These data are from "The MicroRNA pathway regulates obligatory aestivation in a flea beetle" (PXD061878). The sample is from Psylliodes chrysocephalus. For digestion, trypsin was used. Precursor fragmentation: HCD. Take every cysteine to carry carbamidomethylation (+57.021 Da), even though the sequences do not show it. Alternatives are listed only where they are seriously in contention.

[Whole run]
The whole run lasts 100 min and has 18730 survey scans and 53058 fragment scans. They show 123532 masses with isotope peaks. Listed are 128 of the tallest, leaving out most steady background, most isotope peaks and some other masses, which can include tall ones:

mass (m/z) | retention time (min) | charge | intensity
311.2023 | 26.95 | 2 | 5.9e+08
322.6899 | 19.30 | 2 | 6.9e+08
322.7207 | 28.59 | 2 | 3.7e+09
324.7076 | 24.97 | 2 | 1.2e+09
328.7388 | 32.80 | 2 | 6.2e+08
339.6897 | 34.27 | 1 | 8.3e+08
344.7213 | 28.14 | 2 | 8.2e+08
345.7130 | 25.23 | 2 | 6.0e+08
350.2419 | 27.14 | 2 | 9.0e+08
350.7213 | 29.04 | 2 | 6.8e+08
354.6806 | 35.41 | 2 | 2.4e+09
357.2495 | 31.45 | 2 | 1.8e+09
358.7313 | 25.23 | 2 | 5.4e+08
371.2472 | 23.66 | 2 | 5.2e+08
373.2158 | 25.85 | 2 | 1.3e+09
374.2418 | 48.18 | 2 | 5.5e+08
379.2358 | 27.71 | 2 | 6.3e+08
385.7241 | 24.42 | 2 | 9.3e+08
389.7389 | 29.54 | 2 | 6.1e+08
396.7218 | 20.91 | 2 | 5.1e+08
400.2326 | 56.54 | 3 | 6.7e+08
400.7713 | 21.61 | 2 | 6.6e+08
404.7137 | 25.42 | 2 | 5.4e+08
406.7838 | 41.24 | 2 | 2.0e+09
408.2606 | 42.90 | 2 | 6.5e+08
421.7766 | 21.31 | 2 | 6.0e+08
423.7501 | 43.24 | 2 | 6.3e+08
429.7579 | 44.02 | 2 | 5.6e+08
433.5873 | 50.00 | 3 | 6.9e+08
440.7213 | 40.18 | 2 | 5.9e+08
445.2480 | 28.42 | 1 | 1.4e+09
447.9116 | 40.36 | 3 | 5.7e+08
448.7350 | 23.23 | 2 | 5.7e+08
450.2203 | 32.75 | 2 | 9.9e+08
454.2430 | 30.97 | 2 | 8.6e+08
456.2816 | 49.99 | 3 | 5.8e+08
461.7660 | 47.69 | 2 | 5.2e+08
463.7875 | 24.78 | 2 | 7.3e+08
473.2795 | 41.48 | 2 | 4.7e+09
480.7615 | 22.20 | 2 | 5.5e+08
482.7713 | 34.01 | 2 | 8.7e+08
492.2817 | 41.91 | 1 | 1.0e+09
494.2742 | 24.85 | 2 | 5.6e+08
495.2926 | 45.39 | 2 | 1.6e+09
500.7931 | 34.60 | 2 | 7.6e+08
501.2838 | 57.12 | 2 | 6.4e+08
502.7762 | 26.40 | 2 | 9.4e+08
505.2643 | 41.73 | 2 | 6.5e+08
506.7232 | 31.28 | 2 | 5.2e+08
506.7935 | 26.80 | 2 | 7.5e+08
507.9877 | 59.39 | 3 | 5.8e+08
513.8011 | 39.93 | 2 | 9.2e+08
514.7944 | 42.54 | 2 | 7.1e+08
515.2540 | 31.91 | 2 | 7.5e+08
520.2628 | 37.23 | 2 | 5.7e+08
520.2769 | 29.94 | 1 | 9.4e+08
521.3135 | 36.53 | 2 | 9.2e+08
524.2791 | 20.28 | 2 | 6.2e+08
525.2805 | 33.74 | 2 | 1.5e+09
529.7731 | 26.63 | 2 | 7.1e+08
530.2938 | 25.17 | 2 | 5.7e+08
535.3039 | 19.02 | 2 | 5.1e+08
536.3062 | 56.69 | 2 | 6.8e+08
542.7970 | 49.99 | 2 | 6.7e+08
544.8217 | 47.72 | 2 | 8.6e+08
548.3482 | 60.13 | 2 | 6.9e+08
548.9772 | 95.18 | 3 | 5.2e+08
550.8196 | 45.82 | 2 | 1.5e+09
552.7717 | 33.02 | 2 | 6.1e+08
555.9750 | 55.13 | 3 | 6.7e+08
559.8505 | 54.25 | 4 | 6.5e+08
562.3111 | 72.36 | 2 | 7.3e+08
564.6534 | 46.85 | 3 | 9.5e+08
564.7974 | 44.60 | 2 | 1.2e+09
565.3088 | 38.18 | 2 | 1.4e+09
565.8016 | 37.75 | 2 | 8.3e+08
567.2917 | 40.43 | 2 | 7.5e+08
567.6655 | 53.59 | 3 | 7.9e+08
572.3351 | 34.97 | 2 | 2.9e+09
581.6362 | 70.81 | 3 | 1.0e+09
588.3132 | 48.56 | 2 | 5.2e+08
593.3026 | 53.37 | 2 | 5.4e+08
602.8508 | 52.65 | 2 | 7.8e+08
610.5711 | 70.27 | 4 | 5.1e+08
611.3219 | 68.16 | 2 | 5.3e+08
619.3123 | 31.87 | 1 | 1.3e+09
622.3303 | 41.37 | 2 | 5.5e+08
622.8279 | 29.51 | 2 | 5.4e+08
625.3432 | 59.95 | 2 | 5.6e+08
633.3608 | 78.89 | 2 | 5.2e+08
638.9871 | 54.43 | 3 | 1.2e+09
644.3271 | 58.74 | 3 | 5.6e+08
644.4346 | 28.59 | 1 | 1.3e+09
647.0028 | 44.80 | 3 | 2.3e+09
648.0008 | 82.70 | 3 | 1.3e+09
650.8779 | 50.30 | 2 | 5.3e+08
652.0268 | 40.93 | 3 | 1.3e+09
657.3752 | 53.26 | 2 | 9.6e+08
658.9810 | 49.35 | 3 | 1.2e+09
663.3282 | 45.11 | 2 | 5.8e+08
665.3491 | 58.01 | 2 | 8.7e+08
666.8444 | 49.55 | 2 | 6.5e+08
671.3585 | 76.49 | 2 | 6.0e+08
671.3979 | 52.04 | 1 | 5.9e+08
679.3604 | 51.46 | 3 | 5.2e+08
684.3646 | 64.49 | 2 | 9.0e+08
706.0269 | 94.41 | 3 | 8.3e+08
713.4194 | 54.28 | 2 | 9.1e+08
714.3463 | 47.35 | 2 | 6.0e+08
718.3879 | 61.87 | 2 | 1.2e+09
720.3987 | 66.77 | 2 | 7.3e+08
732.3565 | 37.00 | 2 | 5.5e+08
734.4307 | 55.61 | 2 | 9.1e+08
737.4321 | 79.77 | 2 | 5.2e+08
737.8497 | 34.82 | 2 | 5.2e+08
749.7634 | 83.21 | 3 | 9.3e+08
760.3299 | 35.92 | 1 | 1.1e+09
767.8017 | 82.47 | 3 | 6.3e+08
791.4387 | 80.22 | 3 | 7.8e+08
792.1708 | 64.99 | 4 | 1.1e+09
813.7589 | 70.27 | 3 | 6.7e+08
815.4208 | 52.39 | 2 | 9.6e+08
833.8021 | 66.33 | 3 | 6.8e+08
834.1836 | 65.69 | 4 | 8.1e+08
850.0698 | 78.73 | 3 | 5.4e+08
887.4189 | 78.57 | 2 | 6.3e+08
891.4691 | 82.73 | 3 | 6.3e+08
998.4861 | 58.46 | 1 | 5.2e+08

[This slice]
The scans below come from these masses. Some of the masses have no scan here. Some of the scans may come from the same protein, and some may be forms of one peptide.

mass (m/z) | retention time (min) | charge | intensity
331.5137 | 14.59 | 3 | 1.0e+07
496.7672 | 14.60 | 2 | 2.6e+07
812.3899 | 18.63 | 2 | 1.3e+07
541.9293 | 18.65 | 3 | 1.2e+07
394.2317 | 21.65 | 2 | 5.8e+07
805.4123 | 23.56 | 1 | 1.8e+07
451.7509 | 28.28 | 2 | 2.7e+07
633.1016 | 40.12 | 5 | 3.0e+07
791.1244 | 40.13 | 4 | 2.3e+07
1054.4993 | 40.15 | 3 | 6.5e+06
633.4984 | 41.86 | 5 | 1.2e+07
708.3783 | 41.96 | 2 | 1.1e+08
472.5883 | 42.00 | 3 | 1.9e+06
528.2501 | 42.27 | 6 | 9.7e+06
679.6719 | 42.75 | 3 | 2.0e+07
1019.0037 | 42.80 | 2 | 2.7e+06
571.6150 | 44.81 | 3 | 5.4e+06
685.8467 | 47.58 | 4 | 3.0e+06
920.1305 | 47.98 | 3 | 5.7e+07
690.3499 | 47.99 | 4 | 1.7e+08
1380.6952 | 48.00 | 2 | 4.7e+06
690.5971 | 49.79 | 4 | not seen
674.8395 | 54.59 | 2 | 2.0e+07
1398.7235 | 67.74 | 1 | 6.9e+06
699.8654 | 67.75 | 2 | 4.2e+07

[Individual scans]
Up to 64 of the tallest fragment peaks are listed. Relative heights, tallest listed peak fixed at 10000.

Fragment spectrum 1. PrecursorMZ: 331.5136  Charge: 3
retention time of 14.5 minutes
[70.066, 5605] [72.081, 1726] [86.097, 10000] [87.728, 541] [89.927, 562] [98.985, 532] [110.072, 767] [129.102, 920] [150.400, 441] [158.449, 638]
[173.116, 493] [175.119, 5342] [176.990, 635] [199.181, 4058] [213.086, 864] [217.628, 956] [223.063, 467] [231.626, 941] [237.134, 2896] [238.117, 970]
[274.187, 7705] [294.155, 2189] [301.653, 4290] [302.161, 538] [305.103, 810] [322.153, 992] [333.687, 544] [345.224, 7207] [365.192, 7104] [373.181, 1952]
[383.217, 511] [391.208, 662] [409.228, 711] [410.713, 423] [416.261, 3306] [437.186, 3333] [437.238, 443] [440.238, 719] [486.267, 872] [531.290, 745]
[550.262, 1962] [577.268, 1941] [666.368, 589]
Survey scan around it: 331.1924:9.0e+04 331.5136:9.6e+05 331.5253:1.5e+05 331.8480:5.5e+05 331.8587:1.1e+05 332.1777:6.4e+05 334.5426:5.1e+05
Fragment assignments: 274.187 -> y2, 345.224 -> y3, 365.192 -> b4, 70.066 -> immonium P, 175.119 -> y1, 416.261 -> y4, 237.134 -> b2, 294.155 -> b3, 577.268 -> b6, 72.081 -> immonium V, 231.626 -> b5²⁺, 213.086 -> internal-PD, 110.072 -> immonium H, 531.290 -> y5, 173.116 -> y3²⁺
Peptide call: VHGAPDAAVR 0.99

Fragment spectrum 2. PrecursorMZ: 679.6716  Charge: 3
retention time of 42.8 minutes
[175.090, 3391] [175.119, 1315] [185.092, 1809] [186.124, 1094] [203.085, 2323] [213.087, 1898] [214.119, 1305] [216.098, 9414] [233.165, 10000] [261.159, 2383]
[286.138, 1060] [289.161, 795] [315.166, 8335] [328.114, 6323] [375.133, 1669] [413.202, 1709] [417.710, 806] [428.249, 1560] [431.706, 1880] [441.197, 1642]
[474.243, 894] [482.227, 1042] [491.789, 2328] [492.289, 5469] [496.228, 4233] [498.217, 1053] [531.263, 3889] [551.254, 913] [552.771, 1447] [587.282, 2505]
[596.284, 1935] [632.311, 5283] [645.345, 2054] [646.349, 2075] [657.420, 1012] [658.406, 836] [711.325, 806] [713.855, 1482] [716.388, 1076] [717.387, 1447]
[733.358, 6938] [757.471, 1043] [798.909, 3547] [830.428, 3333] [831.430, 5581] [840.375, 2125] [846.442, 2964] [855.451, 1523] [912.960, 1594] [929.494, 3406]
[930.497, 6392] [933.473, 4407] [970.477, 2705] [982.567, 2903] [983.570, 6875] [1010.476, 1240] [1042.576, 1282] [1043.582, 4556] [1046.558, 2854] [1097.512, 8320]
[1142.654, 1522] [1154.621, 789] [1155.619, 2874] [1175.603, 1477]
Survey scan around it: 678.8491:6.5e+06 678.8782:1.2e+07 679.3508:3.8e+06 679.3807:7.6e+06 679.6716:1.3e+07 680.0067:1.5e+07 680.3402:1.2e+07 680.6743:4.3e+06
Fragment assignments: 733.358 -> y8, 328.114 -> b3, 632.311 -> y7, 933.473 -> y10, 496.228 -> b10²⁺, 531.263 -> y6, 798.909 -> y17²⁺, 846.442 -> y9, 1046.558 -> y11, 970.477 -> y20²⁺, 587.282 -> b12-H2O²⁺, 596.284 -> b12²⁺, 213.087 -> b2, 431.706 -> b9²⁺, 185.092 -> a2, 413.202 -> a4, 441.197 -> b4, 912.960 -> y19²⁺, 855.451 -> y18²⁺, 713.855 -> y15²⁺, 1175.603 -> y12, 552.771 -> b11²⁺, 175.119 -> y1, 286.138 -> internal-DLG, 498.217 -> b5, 474.243 -> y5, 289.161 -> y3
Peptide call: PDDLGLGGHELSLTTGNAGGR 0.99

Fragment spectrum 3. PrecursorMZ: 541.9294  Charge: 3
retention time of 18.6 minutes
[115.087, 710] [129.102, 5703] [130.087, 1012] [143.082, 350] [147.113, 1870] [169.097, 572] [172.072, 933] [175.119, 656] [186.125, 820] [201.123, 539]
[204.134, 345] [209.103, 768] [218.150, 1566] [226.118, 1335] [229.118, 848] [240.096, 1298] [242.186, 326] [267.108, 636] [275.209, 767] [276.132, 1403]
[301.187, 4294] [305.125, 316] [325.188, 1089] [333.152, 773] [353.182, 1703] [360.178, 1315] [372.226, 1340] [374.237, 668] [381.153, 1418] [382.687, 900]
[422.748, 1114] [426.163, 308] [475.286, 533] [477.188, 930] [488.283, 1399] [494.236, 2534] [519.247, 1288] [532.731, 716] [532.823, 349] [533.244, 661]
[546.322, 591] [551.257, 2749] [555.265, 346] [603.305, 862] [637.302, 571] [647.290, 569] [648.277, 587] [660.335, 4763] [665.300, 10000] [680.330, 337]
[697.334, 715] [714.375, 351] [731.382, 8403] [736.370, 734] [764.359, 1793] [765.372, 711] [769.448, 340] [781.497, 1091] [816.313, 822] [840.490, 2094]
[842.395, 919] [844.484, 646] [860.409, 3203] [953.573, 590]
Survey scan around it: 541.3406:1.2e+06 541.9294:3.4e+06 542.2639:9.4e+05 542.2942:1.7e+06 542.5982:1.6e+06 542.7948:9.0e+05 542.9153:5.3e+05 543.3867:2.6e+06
Fragment assignments: 665.300 -> b7, 129.102 -> y1-H2O, 660.335 -> y7, 860.409 -> y9, 551.257 -> b6, 494.236 -> b5, 147.113 -> y1, 764.359 -> b8, 218.150 -> y2, 381.153 -> b4, 276.132 -> b6²⁺, 488.283 -> y5, 130.087 -> y1-NH3, 172.072 -> internal-GN, 842.395 -> y9-H2O, 382.687 -> b8²⁺, 603.305 -> y6, 229.118 -> internal-DL, 333.152 -> b7²⁺, 209.103 -> b2, 736.370 -> a8, 374.237 -> y4, 533.244 -> b6-H2O, 648.277 -> b7-NH3, 637.302 -> a7, 647.290 -> b7-H2O, 201.123 -> y2-NH3
Peptide call: HAGDLGNVEAGDNGVAK 0.99
Likely also present: KIANAIVAPGK/2 at m/z 541.34, with 204.134 -> y2, 242.186 -> b2, 301.187 -> y3, 372.226 -> y4, 781.497 -> b8, 840.490 -> y9, 953.573 -> y10

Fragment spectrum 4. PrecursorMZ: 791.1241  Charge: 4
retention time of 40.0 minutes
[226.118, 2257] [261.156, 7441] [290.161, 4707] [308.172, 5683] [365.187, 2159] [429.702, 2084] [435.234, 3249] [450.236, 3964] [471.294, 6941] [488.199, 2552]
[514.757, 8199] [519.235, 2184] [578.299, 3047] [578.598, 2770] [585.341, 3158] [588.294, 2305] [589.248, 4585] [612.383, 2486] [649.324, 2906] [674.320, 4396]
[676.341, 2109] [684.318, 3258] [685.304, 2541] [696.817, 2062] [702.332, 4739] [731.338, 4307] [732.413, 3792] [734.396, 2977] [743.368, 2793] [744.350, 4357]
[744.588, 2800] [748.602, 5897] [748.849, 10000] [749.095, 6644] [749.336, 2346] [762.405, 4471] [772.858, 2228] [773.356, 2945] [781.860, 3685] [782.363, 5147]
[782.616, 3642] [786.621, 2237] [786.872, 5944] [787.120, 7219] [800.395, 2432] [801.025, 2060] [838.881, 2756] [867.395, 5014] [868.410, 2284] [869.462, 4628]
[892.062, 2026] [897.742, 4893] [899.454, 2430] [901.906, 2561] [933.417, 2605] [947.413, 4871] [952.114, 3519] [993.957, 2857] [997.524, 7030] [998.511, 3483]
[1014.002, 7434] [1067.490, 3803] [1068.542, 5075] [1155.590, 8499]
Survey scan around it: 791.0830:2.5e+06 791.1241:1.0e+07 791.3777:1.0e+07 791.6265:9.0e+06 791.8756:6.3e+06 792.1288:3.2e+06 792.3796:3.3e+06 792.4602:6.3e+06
Fragment assignments: 748.849 -> y27⁴⁺ iso1, 1155.590 -> y11, 514.757 -> b9²⁺, 261.156 -> y2, 787.120 -> parent-NH3⁴⁺ iso1, 997.524 -> y9, 471.294 -> y4, 749.095 -> y27⁴⁺ iso2, 786.872 -> parent-NH3⁴⁺, 748.602 -> y27⁴⁺, 308.172 -> b3, 782.363 -> b14²⁺ iso1, 867.395 -> b16²⁺, 897.742 -> b25³⁺, 947.413 -> b17²⁺, 290.161 -> b3-H2O, 869.462 -> y7, 762.405 -> b7, 674.320 -> b12²⁺, 731.338 -> b13²⁺, 450.236 -> b8²⁺, 1067.490 -> y20²⁺, 732.413 -> y6, 781.860 -> b14²⁺, 952.114 -> y26³⁺, 435.234 -> y7²⁺, 585.341 -> y5, 578.299 -> y11²⁺, 773.356 -> b14-NH3²⁺, 649.324 -> b6, 993.957 -> y19²⁺, 743.368 -> y14²⁺, 578.598 -> b16³⁺, 838.881 -> b15²⁺, 800.395 -> y15²⁺, 899.454 -> b8, 588.294 -> b10²⁺, 786.621 -> parent-H2O⁴⁺, 772.858 -> b14-H2O²⁺
Peptide call: GLHGFHIHEFGDNTNGCISAGAHFNPLNK 0.99

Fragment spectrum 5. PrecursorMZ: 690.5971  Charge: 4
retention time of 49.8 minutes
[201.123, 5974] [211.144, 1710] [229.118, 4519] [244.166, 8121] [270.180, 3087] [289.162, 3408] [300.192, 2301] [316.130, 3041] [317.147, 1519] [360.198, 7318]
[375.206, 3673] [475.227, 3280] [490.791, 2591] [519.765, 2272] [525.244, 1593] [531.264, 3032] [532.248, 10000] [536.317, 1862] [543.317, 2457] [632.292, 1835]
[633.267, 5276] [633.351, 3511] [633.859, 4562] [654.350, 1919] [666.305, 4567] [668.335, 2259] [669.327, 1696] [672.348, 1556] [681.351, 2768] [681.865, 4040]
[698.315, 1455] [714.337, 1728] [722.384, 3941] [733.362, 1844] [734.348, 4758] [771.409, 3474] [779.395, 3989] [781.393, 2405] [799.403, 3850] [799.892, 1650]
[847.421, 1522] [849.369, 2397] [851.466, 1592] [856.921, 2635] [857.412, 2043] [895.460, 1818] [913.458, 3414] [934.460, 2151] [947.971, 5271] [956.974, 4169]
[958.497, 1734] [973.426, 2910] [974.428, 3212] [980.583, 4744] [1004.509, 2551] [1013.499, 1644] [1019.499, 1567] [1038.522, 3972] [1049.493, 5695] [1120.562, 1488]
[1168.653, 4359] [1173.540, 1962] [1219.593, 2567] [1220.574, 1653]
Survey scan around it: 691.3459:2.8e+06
Fragment assignments: 532.248 -> y6, 360.198 -> y4, 201.123 -> b2, 1049.493 -> b10, 947.971 -> b19-H2O²⁺, 734.348 -> y8, 229.118 -> internal-DL, 956.974 -> b19²⁺, 722.384 -> b7, 799.403 -> y17²⁺, 913.458 -> b18²⁺, 289.162 -> y3, 475.227 -> y5, 856.921 -> b17²⁺, 1219.593 -> b12, 1004.509 -> b20-H2O²⁺, 300.192 -> b3, 934.460 -> b9, 536.317 -> b5, 714.337 -> y15²⁺, 1013.499 -> b20²⁺, 525.244 -> b10²⁺, 1019.499 -> y21²⁺, 847.421 -> y9, 317.147 -> y7²⁺
Peptide call: TVVVHADPDDLGLGGHELSLTTGN[+0.9840]AGGR 0.99

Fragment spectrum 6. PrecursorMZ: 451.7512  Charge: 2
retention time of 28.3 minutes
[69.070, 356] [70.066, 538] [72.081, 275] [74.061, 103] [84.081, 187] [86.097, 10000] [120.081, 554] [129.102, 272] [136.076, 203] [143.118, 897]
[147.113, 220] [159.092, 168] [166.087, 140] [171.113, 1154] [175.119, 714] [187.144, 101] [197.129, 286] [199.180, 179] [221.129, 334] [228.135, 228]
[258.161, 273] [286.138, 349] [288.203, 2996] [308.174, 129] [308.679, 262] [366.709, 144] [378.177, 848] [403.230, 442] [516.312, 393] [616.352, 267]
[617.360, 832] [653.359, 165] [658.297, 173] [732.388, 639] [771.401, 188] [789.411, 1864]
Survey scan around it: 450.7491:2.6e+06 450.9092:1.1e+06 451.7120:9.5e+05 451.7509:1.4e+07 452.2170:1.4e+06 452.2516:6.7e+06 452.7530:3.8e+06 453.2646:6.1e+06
Fragment assignments: 86.097 -> immonium L/I, 288.203 -> y2, 789.411 -> y7, 171.113 -> b2, 143.118 -> a2, 617.360 -> y5, 175.119 -> y1, 732.388 -> y6, 286.138 -> b3, 771.401 -> y7-H2O
Peptide call: LGDSLELR 0.80

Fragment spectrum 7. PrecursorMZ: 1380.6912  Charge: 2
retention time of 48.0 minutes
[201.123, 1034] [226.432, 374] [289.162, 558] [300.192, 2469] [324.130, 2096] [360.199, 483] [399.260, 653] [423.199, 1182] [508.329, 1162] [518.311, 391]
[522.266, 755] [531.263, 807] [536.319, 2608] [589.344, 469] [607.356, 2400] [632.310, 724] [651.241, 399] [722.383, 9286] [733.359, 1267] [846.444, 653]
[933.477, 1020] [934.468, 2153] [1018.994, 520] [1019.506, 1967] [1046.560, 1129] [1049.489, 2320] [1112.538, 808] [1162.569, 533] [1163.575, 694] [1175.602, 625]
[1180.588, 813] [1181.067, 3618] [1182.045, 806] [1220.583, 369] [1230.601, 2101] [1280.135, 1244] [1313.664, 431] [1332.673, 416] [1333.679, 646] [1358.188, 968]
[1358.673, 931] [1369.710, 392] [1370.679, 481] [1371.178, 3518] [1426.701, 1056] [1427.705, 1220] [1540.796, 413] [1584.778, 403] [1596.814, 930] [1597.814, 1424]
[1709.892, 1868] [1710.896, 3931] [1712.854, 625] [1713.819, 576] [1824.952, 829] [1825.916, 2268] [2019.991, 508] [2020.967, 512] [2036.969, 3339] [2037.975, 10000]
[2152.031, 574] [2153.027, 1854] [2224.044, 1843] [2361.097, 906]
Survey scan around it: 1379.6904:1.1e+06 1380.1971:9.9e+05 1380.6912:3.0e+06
Fragment assignments: 722.383 -> b7, 1710.896 -> y18 iso1, 1371.178 -> parent-NH3²⁺, 536.319 -> b5, 300.192 -> b3, 607.356 -> b6, 1049.489 -> b10, 1825.916 -> b18, 934.468 -> b9, 324.130 -> internal-HAD, 1709.892 -> y18, 2153.027 -> y22 iso1, 1597.814 -> y17 iso1, 733.359 -> y8, 1427.705 -> y15 iso1, 423.199 -> internal-VHAD, 1046.560 -> y11, 1426.701 -> y15, 201.123 -> b2, 933.477 -> y10, 1596.814 -> y17, 531.263 -> y6, 632.310 -> y7, 1163.575 -> b11 iso1, 399.260 -> b4, 846.444 -> y9, 1333.679 -> b13 iso1, 1175.602 -> y12, 2152.031 -> y22, 289.162 -> y3, 1162.569 -> b11, 1018.994 -> y21²⁺, 360.199 -> y4, 1370.679 -> parent-H2O²⁺, 589.344 -> b6-H2O, 1332.673 -> b13, 518.311 -> b5-H2O
Peptide call: TVVVHADPDDLGLGGHELSLTTGNAGGR at M+2 0.99

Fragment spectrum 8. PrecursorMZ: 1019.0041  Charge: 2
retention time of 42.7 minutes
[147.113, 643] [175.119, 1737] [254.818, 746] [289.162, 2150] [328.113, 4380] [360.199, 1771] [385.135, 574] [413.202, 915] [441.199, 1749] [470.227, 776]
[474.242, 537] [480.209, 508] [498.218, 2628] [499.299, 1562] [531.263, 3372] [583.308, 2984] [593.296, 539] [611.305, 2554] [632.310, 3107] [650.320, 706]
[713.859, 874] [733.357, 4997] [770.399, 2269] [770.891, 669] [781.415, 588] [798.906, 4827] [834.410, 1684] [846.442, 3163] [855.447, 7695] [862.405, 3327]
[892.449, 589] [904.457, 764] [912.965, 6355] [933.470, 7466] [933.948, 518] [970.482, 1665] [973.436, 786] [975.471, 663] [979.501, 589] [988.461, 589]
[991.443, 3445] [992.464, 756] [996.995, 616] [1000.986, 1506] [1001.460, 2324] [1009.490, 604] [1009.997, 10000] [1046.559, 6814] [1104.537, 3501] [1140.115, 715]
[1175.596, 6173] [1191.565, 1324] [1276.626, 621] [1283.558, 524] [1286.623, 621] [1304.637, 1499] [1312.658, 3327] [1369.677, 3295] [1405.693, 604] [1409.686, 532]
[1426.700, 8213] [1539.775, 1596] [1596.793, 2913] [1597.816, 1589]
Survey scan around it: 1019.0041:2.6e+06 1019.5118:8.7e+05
The same neutral mass as scan 2, in a different charge state and at about the same time. The peaks in common include scan 2's y10, y11, y12, y15²⁺, y17²⁺, y18²⁺, y19²⁺ and y20²⁺.
Fragment assignments: 1009.997 -> parent-H2O²⁺, 1426.700 -> y15, 855.447 -> y18²⁺, 933.470 -> y10, 1046.559 -> y11, 912.965 -> y19²⁺, 1175.596 -> y12, 733.357 -> y8, 798.906 -> y17²⁺, 328.113 -> b3, 1104.537 -> b11, 991.443 -> b10, 531.263 -> y6, 862.405 -> b9, 1312.658 -> y13, 1369.677 -> y14, 846.442 -> y9, 632.310 -> y7, 583.308 -> a6, 1596.793 -> y17, 498.218 -> b5, 611.305 -> b6, 770.399 -> y16²⁺, 289.162 -> y3, 360.199 -> y4, 441.199 -> b4, 175.119 -> y1, 834.410 -> a9, 970.482 -> y20²⁺, 1539.775 -> y16, 1304.637 -> b13, 1191.565 -> b12, 413.202 -> a4, 713.859 -> y15²⁺, 973.436 -> b10-H2O, 470.227 -> a5, 904.457 -> y19-NH3²⁺, 650.320 -> b7-H2O, 1286.623 -> b13-H2O, 1405.693 -> b14, 593.296 -> b6-H2O, 474.242 -> y5, 1409.686 -> y15-NH3, 480.209 -> b5-H2O
Peptide call: PDDLGLGGHELSLTTGNAGGR 0.99

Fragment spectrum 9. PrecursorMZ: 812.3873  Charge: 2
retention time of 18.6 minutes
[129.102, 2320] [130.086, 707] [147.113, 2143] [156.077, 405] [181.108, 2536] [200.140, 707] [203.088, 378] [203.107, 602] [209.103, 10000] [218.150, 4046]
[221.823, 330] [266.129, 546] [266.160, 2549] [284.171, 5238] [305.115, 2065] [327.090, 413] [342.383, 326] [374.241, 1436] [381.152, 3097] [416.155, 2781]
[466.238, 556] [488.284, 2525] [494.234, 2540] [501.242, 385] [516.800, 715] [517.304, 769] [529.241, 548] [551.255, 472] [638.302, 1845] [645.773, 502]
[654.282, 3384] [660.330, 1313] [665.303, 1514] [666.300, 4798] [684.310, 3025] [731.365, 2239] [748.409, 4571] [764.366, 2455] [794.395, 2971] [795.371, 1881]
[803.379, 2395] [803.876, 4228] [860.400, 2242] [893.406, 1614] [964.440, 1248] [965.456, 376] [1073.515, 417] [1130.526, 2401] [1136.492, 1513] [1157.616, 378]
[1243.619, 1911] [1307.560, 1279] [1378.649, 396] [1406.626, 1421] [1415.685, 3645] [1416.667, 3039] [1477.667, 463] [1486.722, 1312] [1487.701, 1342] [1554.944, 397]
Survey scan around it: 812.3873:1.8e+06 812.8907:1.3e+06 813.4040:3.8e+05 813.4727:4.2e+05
The same neutral mass as scan 3, at another charge and at about the same time. The peaks in common include that scan's b7, b8, y1, y2, y4, y5, y7 and y9.
Fragment assignments: 209.103 -> b2, 803.876 -> parent-NH3²⁺, 218.150 -> y2, 1415.685 -> y15, 654.282 -> b14²⁺, 381.152 -> b4, 494.234 -> b5, 181.108 -> a2, 488.284 -> y5, 764.366 -> b8, 1130.526 -> y12, 803.379 -> parent-H2O²⁺, 129.102 -> y1-H2O, 860.400 -> y9, 731.365 -> y8, 147.113 -> y1, 1243.619 -> y13, 893.406 -> b9, 665.303 -> b7, 1136.492 -> b12, 374.241 -> y4, 1406.626 -> b15, 660.330 -> y7, 1486.722 -> y16, 1307.560 -> b14, 964.440 -> b10, 130.086 -> y1-NH3, 200.140 -> y2-H2O, 466.238 -> a5, 266.129 -> b3, 645.773 -> b14-NH3²⁺, 551.255 -> b6, 1477.667 -> b16, 1073.515 -> y11
Peptide call: HAGDLGNVEAGDNGVAK 0.99

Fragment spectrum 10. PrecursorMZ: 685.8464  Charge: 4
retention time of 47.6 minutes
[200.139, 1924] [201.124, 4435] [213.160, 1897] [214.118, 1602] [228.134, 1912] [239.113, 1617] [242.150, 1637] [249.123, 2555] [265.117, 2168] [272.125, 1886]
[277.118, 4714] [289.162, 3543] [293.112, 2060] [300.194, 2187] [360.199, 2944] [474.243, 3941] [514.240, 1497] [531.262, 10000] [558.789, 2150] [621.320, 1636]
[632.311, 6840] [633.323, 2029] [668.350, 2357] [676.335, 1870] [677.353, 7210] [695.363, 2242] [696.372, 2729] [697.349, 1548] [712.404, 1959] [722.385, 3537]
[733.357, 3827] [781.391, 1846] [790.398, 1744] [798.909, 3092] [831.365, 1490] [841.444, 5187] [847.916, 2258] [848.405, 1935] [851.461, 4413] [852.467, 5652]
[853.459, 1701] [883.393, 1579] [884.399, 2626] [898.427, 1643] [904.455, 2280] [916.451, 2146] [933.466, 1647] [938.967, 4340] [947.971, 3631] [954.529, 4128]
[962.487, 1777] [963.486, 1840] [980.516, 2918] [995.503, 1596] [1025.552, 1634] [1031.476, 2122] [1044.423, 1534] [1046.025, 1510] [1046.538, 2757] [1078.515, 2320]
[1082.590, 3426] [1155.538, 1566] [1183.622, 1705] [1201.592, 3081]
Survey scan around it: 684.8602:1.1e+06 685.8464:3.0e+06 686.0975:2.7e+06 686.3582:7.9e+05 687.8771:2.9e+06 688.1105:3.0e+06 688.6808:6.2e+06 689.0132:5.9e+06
Compared with scan 5, this peptide measures about 19.00 Da lighter. Recurring here: scan 5's b2, b3, b7, y3 and y4.
Fragment assignments: 531.262 -> y6, 677.353 -> b14-H2O²⁺, 632.311 -> y7, 201.124 -> b2, 938.967 -> b19-H2O²⁺, 474.243 -> y5, 733.357 -> y8, 947.971 -> b19²⁺, 289.162 -> y3, 722.385 -> b7, 798.909 -> y17²⁺, 1201.592 -> b12, 360.199 -> y4, 904.455 -> b18²⁺, 847.916 -> b17²⁺, 300.194 -> b3, 916.451 -> b9, 1031.476 -> b10, 228.134 -> internal-GLG, 676.335 -> y14-H2O²⁺, 790.398 -> y17-NH3²⁺, 933.466 -> y10, 995.503 -> b20-H2O²⁺, 1046.025 -> b21-H2O²⁺, 514.240 -> y6-NH3
Peptide call: TVVVHADPD[-18.0106]DLGLGGHELSLTTGNAGGR 0.70; alternatively TVVVHADPDD[-18.0106]LGLGGHELSLTTGNAGGR 0.20
Same sequence; the site is what is uncertain.

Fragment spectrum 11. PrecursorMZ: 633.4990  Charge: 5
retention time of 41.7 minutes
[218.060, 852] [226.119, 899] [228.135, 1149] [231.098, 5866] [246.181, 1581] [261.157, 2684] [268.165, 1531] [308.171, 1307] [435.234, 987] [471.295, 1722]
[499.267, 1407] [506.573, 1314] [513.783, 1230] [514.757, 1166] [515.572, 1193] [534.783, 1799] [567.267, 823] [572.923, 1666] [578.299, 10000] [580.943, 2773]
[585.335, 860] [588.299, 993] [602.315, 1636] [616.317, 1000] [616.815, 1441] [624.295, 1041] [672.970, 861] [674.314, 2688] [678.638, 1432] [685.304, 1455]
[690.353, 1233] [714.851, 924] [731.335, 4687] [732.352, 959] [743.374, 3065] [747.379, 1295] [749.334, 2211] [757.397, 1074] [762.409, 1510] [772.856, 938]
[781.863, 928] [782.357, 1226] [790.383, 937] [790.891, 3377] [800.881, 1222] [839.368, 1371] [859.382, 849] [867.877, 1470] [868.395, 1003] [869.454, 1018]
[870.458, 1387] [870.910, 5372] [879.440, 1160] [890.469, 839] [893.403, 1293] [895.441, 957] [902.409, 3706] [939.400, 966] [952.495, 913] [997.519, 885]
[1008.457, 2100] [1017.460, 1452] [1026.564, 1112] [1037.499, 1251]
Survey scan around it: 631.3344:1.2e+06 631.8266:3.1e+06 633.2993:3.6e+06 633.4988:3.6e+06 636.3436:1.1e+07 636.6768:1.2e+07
Fragment assignments: 578.299 -> y11²⁺, 731.335 -> b13²⁺, 743.374 -> y14²⁺, 674.314 -> b12²⁺, 261.157 -> y2, 534.783 -> y10²⁺, 471.295 -> y4, 762.409 -> b7, 867.877 -> b16²⁺, 499.267 -> y9²⁺, 870.458 -> y7 iso1, 839.368 -> b15²⁺, 308.171 -> b3, 782.357 -> b14²⁺ iso1, 800.881 -> y15²⁺, 514.757 -> b9²⁺, 228.135 -> internal-LN, 869.454 -> y7, 588.299 -> b10²⁺, 435.234 -> y7²⁺, 939.400 -> b17-NH3²⁺, 772.856 -> b14-H2O²⁺, 781.863 -> b14²⁺, 714.851 -> y13²⁺, 997.519 -> y9, 585.335 -> y5, 218.060 -> internal-GC, 859.382 -> b16-NH3²⁺
Peptide call: GLHGFHIHEFGDNTN[+0.9840]GCISAGAHFNPLNK at M+1 0.90

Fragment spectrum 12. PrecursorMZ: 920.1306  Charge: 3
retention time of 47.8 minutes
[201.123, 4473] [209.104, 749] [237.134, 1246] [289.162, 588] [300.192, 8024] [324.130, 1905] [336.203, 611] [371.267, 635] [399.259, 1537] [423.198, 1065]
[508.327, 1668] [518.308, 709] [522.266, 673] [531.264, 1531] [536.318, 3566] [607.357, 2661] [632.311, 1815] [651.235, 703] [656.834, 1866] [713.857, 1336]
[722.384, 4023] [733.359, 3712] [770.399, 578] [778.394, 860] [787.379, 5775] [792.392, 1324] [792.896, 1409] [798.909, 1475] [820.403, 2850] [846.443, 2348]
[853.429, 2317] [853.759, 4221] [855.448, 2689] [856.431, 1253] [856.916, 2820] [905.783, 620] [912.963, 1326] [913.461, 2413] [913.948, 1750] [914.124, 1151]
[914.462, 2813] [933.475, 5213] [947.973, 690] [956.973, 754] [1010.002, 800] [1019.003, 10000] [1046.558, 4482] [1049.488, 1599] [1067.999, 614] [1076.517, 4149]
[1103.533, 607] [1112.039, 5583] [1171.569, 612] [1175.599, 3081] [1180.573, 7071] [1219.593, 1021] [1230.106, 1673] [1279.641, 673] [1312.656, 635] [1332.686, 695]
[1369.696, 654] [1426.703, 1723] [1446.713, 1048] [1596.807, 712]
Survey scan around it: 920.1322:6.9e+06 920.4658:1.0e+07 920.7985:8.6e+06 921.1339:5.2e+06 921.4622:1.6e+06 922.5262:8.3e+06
Relative to scan 5, this peptide measures about 0.99 Da lighter. Shared peaks include that scan's b5, b7, b10, b12, b17²⁺, b18²⁺, b19²⁺ and y3. Shifted by that mass, divided by the ion's charge: that scan's y6 to 531.264, y8 to 733.359, y9 to 846.443, y15²⁺ to 713.857, y17²⁺ to 798.909.
Fragment assignments: 1019.003 -> y21²⁺, 300.192 -> b3, 1180.573 -> y24²⁺, 1112.039 -> y23²⁺, 933.475 -> y10, 1046.558 -> y11, 201.123 -> b2, 853.759 -> y26³⁺ iso1, 1076.517 -> y22²⁺, 722.384 -> b7, 733.359 -> y8, 536.318 -> b5, 1175.599 -> y12, 820.403 -> y25³⁺, 856.916 -> b17²⁺, 914.462 -> parent-NH3³⁺, 855.448 -> y18²⁺, 607.357 -> b6, 913.461 -> b18²⁺, 846.443 -> y9, 853.429 -> y26³⁺, 324.130 -> internal-HAD, 656.834 -> y13²⁺, 632.311 -> y7, 1426.703 -> y15, 1230.106 -> y25²⁺, 508.327 -> a5, 1049.488 -> b10, 399.259 -> b4, 531.264 -> y6, 798.909 -> y17²⁺, 792.896 -> b16²⁺ iso1, 713.857 -> y15²⁺, 912.963 -> y19²⁺, 792.392 -> b16²⁺, 237.134 -> internal-VH, 914.124 -> parent-H2O³⁺, 423.198 -> internal-VHAD, 1446.713 -> b15, 1219.593 -> b12, 1010.002 -> y21-H2O²⁺, 956.973 -> b19²⁺, 209.104 -> internal-HA, 1596.807 -> y17, 518.308 -> b5-H2O, 1332.686 -> b13, 947.973 -> b19-H2O²⁺, 1279.641 -> y26²⁺, 371.267 -> a4, 1312.656 -> y13, 1067.999 -> y22-NH3²⁺, 1171.569 -> y24-H2O²⁺, 336.203 -> internal-VVH, 289.162 -> y3, 770.399 -> y16²⁺
Peptide call: TVVVHADPDDLGLGGHELSLTTGNAGGR 0.99

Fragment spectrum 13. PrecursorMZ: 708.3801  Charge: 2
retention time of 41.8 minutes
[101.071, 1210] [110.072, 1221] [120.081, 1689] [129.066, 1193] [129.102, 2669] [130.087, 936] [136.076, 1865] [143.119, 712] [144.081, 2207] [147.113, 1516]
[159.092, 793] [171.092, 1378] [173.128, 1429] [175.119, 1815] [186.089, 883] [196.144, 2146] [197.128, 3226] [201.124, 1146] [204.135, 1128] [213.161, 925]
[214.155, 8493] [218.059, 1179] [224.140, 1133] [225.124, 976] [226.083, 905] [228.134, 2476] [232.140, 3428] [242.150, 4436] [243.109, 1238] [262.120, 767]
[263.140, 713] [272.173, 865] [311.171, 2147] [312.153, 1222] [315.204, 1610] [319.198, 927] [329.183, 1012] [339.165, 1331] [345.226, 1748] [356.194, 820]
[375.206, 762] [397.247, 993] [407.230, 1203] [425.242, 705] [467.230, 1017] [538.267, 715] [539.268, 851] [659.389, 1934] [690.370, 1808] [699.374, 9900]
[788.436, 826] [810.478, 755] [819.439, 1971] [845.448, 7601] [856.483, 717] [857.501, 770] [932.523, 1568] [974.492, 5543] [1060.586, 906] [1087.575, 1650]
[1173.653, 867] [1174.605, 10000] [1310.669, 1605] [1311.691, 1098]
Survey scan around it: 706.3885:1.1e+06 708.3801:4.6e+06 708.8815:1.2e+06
Fragment assignments: 1174.605 -> y11, 699.374 -> parent-H2O²⁺, 214.155 -> a2, 845.448 -> y8, 974.492 -> y9, 242.150 -> b2, 232.140 -> y2, 311.171 -> b3-H2O, 659.389 -> y6, 175.119 -> y1, 345.226 -> y3, 1087.575 -> y10, 173.128 -> internal-IS-CO, 312.153 -> b3-NH3, 101.071 -> a1, 201.124 -> internal-IS, 224.140 -> b2-H2O, 329.183 -> b3, 225.124 -> b2-NH3, 788.436 -> y7, 425.242 -> b4-NH3
Peptide call: QISLEGENSIIGR 0.99

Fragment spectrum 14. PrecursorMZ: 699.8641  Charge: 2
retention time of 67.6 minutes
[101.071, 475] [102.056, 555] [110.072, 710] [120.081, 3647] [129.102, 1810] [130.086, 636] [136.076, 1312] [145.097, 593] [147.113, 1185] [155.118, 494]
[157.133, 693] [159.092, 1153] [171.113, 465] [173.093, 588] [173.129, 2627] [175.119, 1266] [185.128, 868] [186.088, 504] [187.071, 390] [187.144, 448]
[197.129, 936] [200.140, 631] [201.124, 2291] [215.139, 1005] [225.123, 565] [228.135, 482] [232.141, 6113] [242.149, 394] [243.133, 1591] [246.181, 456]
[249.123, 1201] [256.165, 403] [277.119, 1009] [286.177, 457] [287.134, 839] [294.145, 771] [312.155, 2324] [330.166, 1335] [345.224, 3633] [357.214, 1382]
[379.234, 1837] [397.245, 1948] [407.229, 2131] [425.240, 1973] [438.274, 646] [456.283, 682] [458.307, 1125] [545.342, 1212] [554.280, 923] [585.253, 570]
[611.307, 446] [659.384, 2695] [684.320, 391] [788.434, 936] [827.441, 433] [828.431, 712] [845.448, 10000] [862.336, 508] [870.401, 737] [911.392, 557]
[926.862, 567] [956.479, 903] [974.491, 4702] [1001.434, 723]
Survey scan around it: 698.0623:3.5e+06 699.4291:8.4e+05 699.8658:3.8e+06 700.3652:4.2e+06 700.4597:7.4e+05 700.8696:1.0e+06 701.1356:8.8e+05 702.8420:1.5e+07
Against scan 13, this peptide measures about 17.03 Da lighter. Recurring here: scan 13's y1, y2, y3, y6, y7, y8 and y9. Moved by the same mass: that scan's b2 to 225.123, b3 to 312.155.
Fragment assignments: 845.448 -> y8, 232.141 -> y2, 974.491 -> y9, 345.224 -> y3, 659.384 -> y6, 173.129 -> internal-IS-CO, 312.155 -> b3, 201.124 -> internal-IS, 407.229 -> b4-H2O, 425.240 -> b4, 397.245 -> a4, 243.133 -> internal-LE, 330.166 -> internal-SLE, 175.119 -> y1, 545.342 -> y5, 458.307 -> y4, 215.139 -> internal-LE-CO, 197.129 -> a2, 788.434 -> y7, 554.280 -> b5, 956.479 -> y9-H2O, 294.145 -> b3-H2O, 225.123 -> b2, 102.056 -> immonium E, 101.071 -> immonium Q, 171.113 -> internal-IG, 611.307 -> b6, 827.441 -> y8-H2O, 187.071 -> internal-EG
Peptide call: [-17.0265]-QISLEGENSIIGR 0.99

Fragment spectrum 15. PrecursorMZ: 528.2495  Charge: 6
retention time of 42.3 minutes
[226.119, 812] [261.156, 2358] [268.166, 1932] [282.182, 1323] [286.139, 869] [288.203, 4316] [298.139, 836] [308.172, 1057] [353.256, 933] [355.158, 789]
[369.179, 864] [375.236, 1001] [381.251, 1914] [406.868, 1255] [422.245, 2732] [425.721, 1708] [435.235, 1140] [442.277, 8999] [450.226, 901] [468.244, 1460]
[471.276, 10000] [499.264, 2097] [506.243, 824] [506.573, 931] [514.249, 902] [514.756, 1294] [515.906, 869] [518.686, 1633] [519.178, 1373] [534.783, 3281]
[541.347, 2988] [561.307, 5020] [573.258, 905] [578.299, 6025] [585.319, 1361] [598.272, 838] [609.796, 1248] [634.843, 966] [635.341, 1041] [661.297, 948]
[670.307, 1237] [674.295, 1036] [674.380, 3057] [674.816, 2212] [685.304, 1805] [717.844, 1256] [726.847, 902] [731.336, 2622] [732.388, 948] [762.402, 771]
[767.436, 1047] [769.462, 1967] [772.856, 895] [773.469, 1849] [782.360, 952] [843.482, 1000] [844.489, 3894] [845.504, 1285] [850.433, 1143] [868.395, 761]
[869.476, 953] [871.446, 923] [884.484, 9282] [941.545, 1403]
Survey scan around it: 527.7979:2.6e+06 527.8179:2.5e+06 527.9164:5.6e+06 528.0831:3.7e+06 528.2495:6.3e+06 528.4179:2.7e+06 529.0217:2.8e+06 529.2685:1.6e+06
Fragment assignments: 578.299 -> y11²⁺, 534.783 -> y10²⁺, 731.336 -> b13²⁺, 261.156 -> y2, 499.264 -> y9²⁺, 514.756 -> b9²⁺, 435.235 -> y7²⁺, 308.172 -> b3, 635.341 -> y12²⁺ iso1, 634.843 -> y12²⁺, 772.856 -> b14-H2O²⁺, 762.402 -> b7
Peptide call: GLHGFHIHEFGDNTN[+0.9840]GCISAGAHFNPLNK at M+2 0.80; alternatively GLHGFHIHEFGDN[+0.9840]TNGCISAGAHFNPLNK at M+2 0.05

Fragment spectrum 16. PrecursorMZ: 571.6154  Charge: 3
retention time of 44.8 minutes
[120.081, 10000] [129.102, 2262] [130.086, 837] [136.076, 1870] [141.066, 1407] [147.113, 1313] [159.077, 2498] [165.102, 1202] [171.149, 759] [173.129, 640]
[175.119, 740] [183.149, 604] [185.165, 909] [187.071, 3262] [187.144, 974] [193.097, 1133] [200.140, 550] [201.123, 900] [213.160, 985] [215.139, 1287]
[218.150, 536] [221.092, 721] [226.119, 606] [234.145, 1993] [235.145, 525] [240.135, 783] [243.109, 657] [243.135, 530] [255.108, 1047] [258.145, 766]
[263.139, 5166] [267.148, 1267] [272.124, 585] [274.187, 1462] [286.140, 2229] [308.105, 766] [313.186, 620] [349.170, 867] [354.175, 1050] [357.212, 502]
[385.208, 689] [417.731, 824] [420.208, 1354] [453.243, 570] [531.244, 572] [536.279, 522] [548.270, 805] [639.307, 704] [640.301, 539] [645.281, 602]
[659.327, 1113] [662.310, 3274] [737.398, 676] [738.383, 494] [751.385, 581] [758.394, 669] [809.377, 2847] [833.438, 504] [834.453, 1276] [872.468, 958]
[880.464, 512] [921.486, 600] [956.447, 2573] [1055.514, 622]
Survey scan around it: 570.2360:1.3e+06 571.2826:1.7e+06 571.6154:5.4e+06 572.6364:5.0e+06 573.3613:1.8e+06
Fragment assignments: 120.081 -> immonium F, 662.310 -> y6, 187.071 -> b2, 809.377 -> y7, 956.447 -> y8, 159.077 -> a2, 129.102 -> y1-H2O, 286.140 -> b3, 234.145 -> y2, 420.208 -> y4, 147.113 -> y1, 201.123 -> internal-TV, 349.170 -> y3, 130.086 -> y1-NH3, 548.270 -> y5, 258.145 -> a3, 639.307 -> b7-H2O, 385.208 -> b4, 243.109 -> internal-NQ, 173.129 -> internal-TV-CO, 1055.514 -> y9, 313.186 -> internal-VVN, 645.281 -> y6-NH3, 531.244 -> y5-NH3, 357.212 -> a4, 738.383 -> b8-H2O
Peptide call: GEVVNGTVFFNQADSK at M+1 0.99

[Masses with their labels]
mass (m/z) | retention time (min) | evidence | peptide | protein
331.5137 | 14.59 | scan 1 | VHGAPDAAVR | Superoxide dismutase [Cu-Zn] (A0A9P0CWJ3)
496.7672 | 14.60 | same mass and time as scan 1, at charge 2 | VHGAPDAAVR | Superoxide dismutase [Cu-Zn] (A0A9P0CWJ3)
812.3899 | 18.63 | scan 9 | HAGDLGNVEAGDNGVAK | Superoxide dismutase [Cu-Zn] (A0A9P0CWJ3)
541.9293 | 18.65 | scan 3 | HAGDLGNVEAGDNGVAK | Superoxide dismutase [Cu-Zn] (A0A9P0CWJ3)
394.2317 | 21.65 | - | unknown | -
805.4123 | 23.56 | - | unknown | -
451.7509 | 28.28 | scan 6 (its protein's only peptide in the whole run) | LGDSLELR (uncertain) | ATPase AAA-type core domain-containing protein (A0A9P0CYA7), if the peptide is right (rests on one peptide)
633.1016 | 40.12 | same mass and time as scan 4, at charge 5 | GLHGFHIHEFGDNTNGCISAGAHFNPLNK | Superoxide dismutase [Cu-Zn] (A0A9P0CWJ3)
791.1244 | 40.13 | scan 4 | GLHGFHIHEFGDNTNGCISAGAHFNPLNK | Superoxide dismutase [Cu-Zn] (A0A9P0CWJ3)
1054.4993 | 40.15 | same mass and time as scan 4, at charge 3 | GLHGFHIHEFGDNTNGCISAGAHFNPLNK | Superoxide dismutase [Cu-Zn] (A0A9P0CWJ3)
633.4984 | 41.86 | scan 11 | GLHGFHIHEFGDNTN[+0.9840]GCISAGAHFNPLNK at M+1 | Superoxide dismutase [Cu-Zn] (A0A9P0CWJ3)
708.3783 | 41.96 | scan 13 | QISLEGENSIIGR | Superoxide dismutase [Cu-Zn] (A0A9P0CWJ3)
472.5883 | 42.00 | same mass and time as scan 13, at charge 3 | QISLEGENSIIGR | Superoxide dismutase [Cu-Zn] (A0A9P0CWJ3)
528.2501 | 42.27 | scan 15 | GLHGFHIHEFGDNTN[+0.9840]GCISAGAHFNPLNK at M+2 (uncertain) | Superoxide dismutase [Cu-Zn] (A0A9P0CWJ3)
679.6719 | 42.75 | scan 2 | PDDLGLGGHELSLTTGNAGGR | Superoxide dismutase [Cu-Zn] (A0A9P0CWJ3)
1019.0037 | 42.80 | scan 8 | PDDLGLGGHELSLTTGNAGGR | Superoxide dismutase [Cu-Zn] (A0A9P0CWJ3)
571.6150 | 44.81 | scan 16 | GEVVNGTVFFNQADSK at M+1 | Superoxide dismutase [Cu-Zn] (A0A9P0CWJ3)
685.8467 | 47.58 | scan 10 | TVVVHADPD[-18.0106]DLGLGGHELSLTTGNAGGR (site uncertain) | Superoxide dismutase [Cu-Zn] (A0A9P0CWJ3)
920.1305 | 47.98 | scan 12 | TVVVHADPDDLGLGGHELSLTTGNAGGR | Superoxide dismutase [Cu-Zn] (A0A9P0CWJ3)
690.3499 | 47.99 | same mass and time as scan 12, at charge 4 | TVVVHADPDDLGLGGHELSLTTGNAGGR | Superoxide dismutase [Cu-Zn] (A0A9P0CWJ3)
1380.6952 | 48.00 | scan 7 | TVVVHADPDDLGLGGHELSLTTGNAGGR at M+2 | Superoxide dismutase [Cu-Zn] (A0A9P0CWJ3)
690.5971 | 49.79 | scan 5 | TVVVHADPDDLGLGGHELSLTTGN[+0.9840]AGGR | Superoxide dismutase [Cu-Zn] (A0A9P0CWJ3)
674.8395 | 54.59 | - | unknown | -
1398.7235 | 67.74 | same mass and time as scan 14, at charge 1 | [-17.0265]-QISLEGENSIIGR | Superoxide dismutase [Cu-Zn] (A0A9P0CWJ3)
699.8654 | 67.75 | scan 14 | [-17.0265]-QISLEGENSIIGR | Superoxide dismutase [Cu-Zn] (A0A9P0CWJ3)

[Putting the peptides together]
- Scans 1, 2, 3, 4, 5, 7, 8, 9, 10, 11, 12, 13, 14, 15 and 16: 7 peptides of Superoxide dismutase [Cu-Zn] (PSYICH_LOCUS7006, A0A9P0CWJ3). These scans cover residues 11-26, 41-96 and 103-143 of its 154 residues.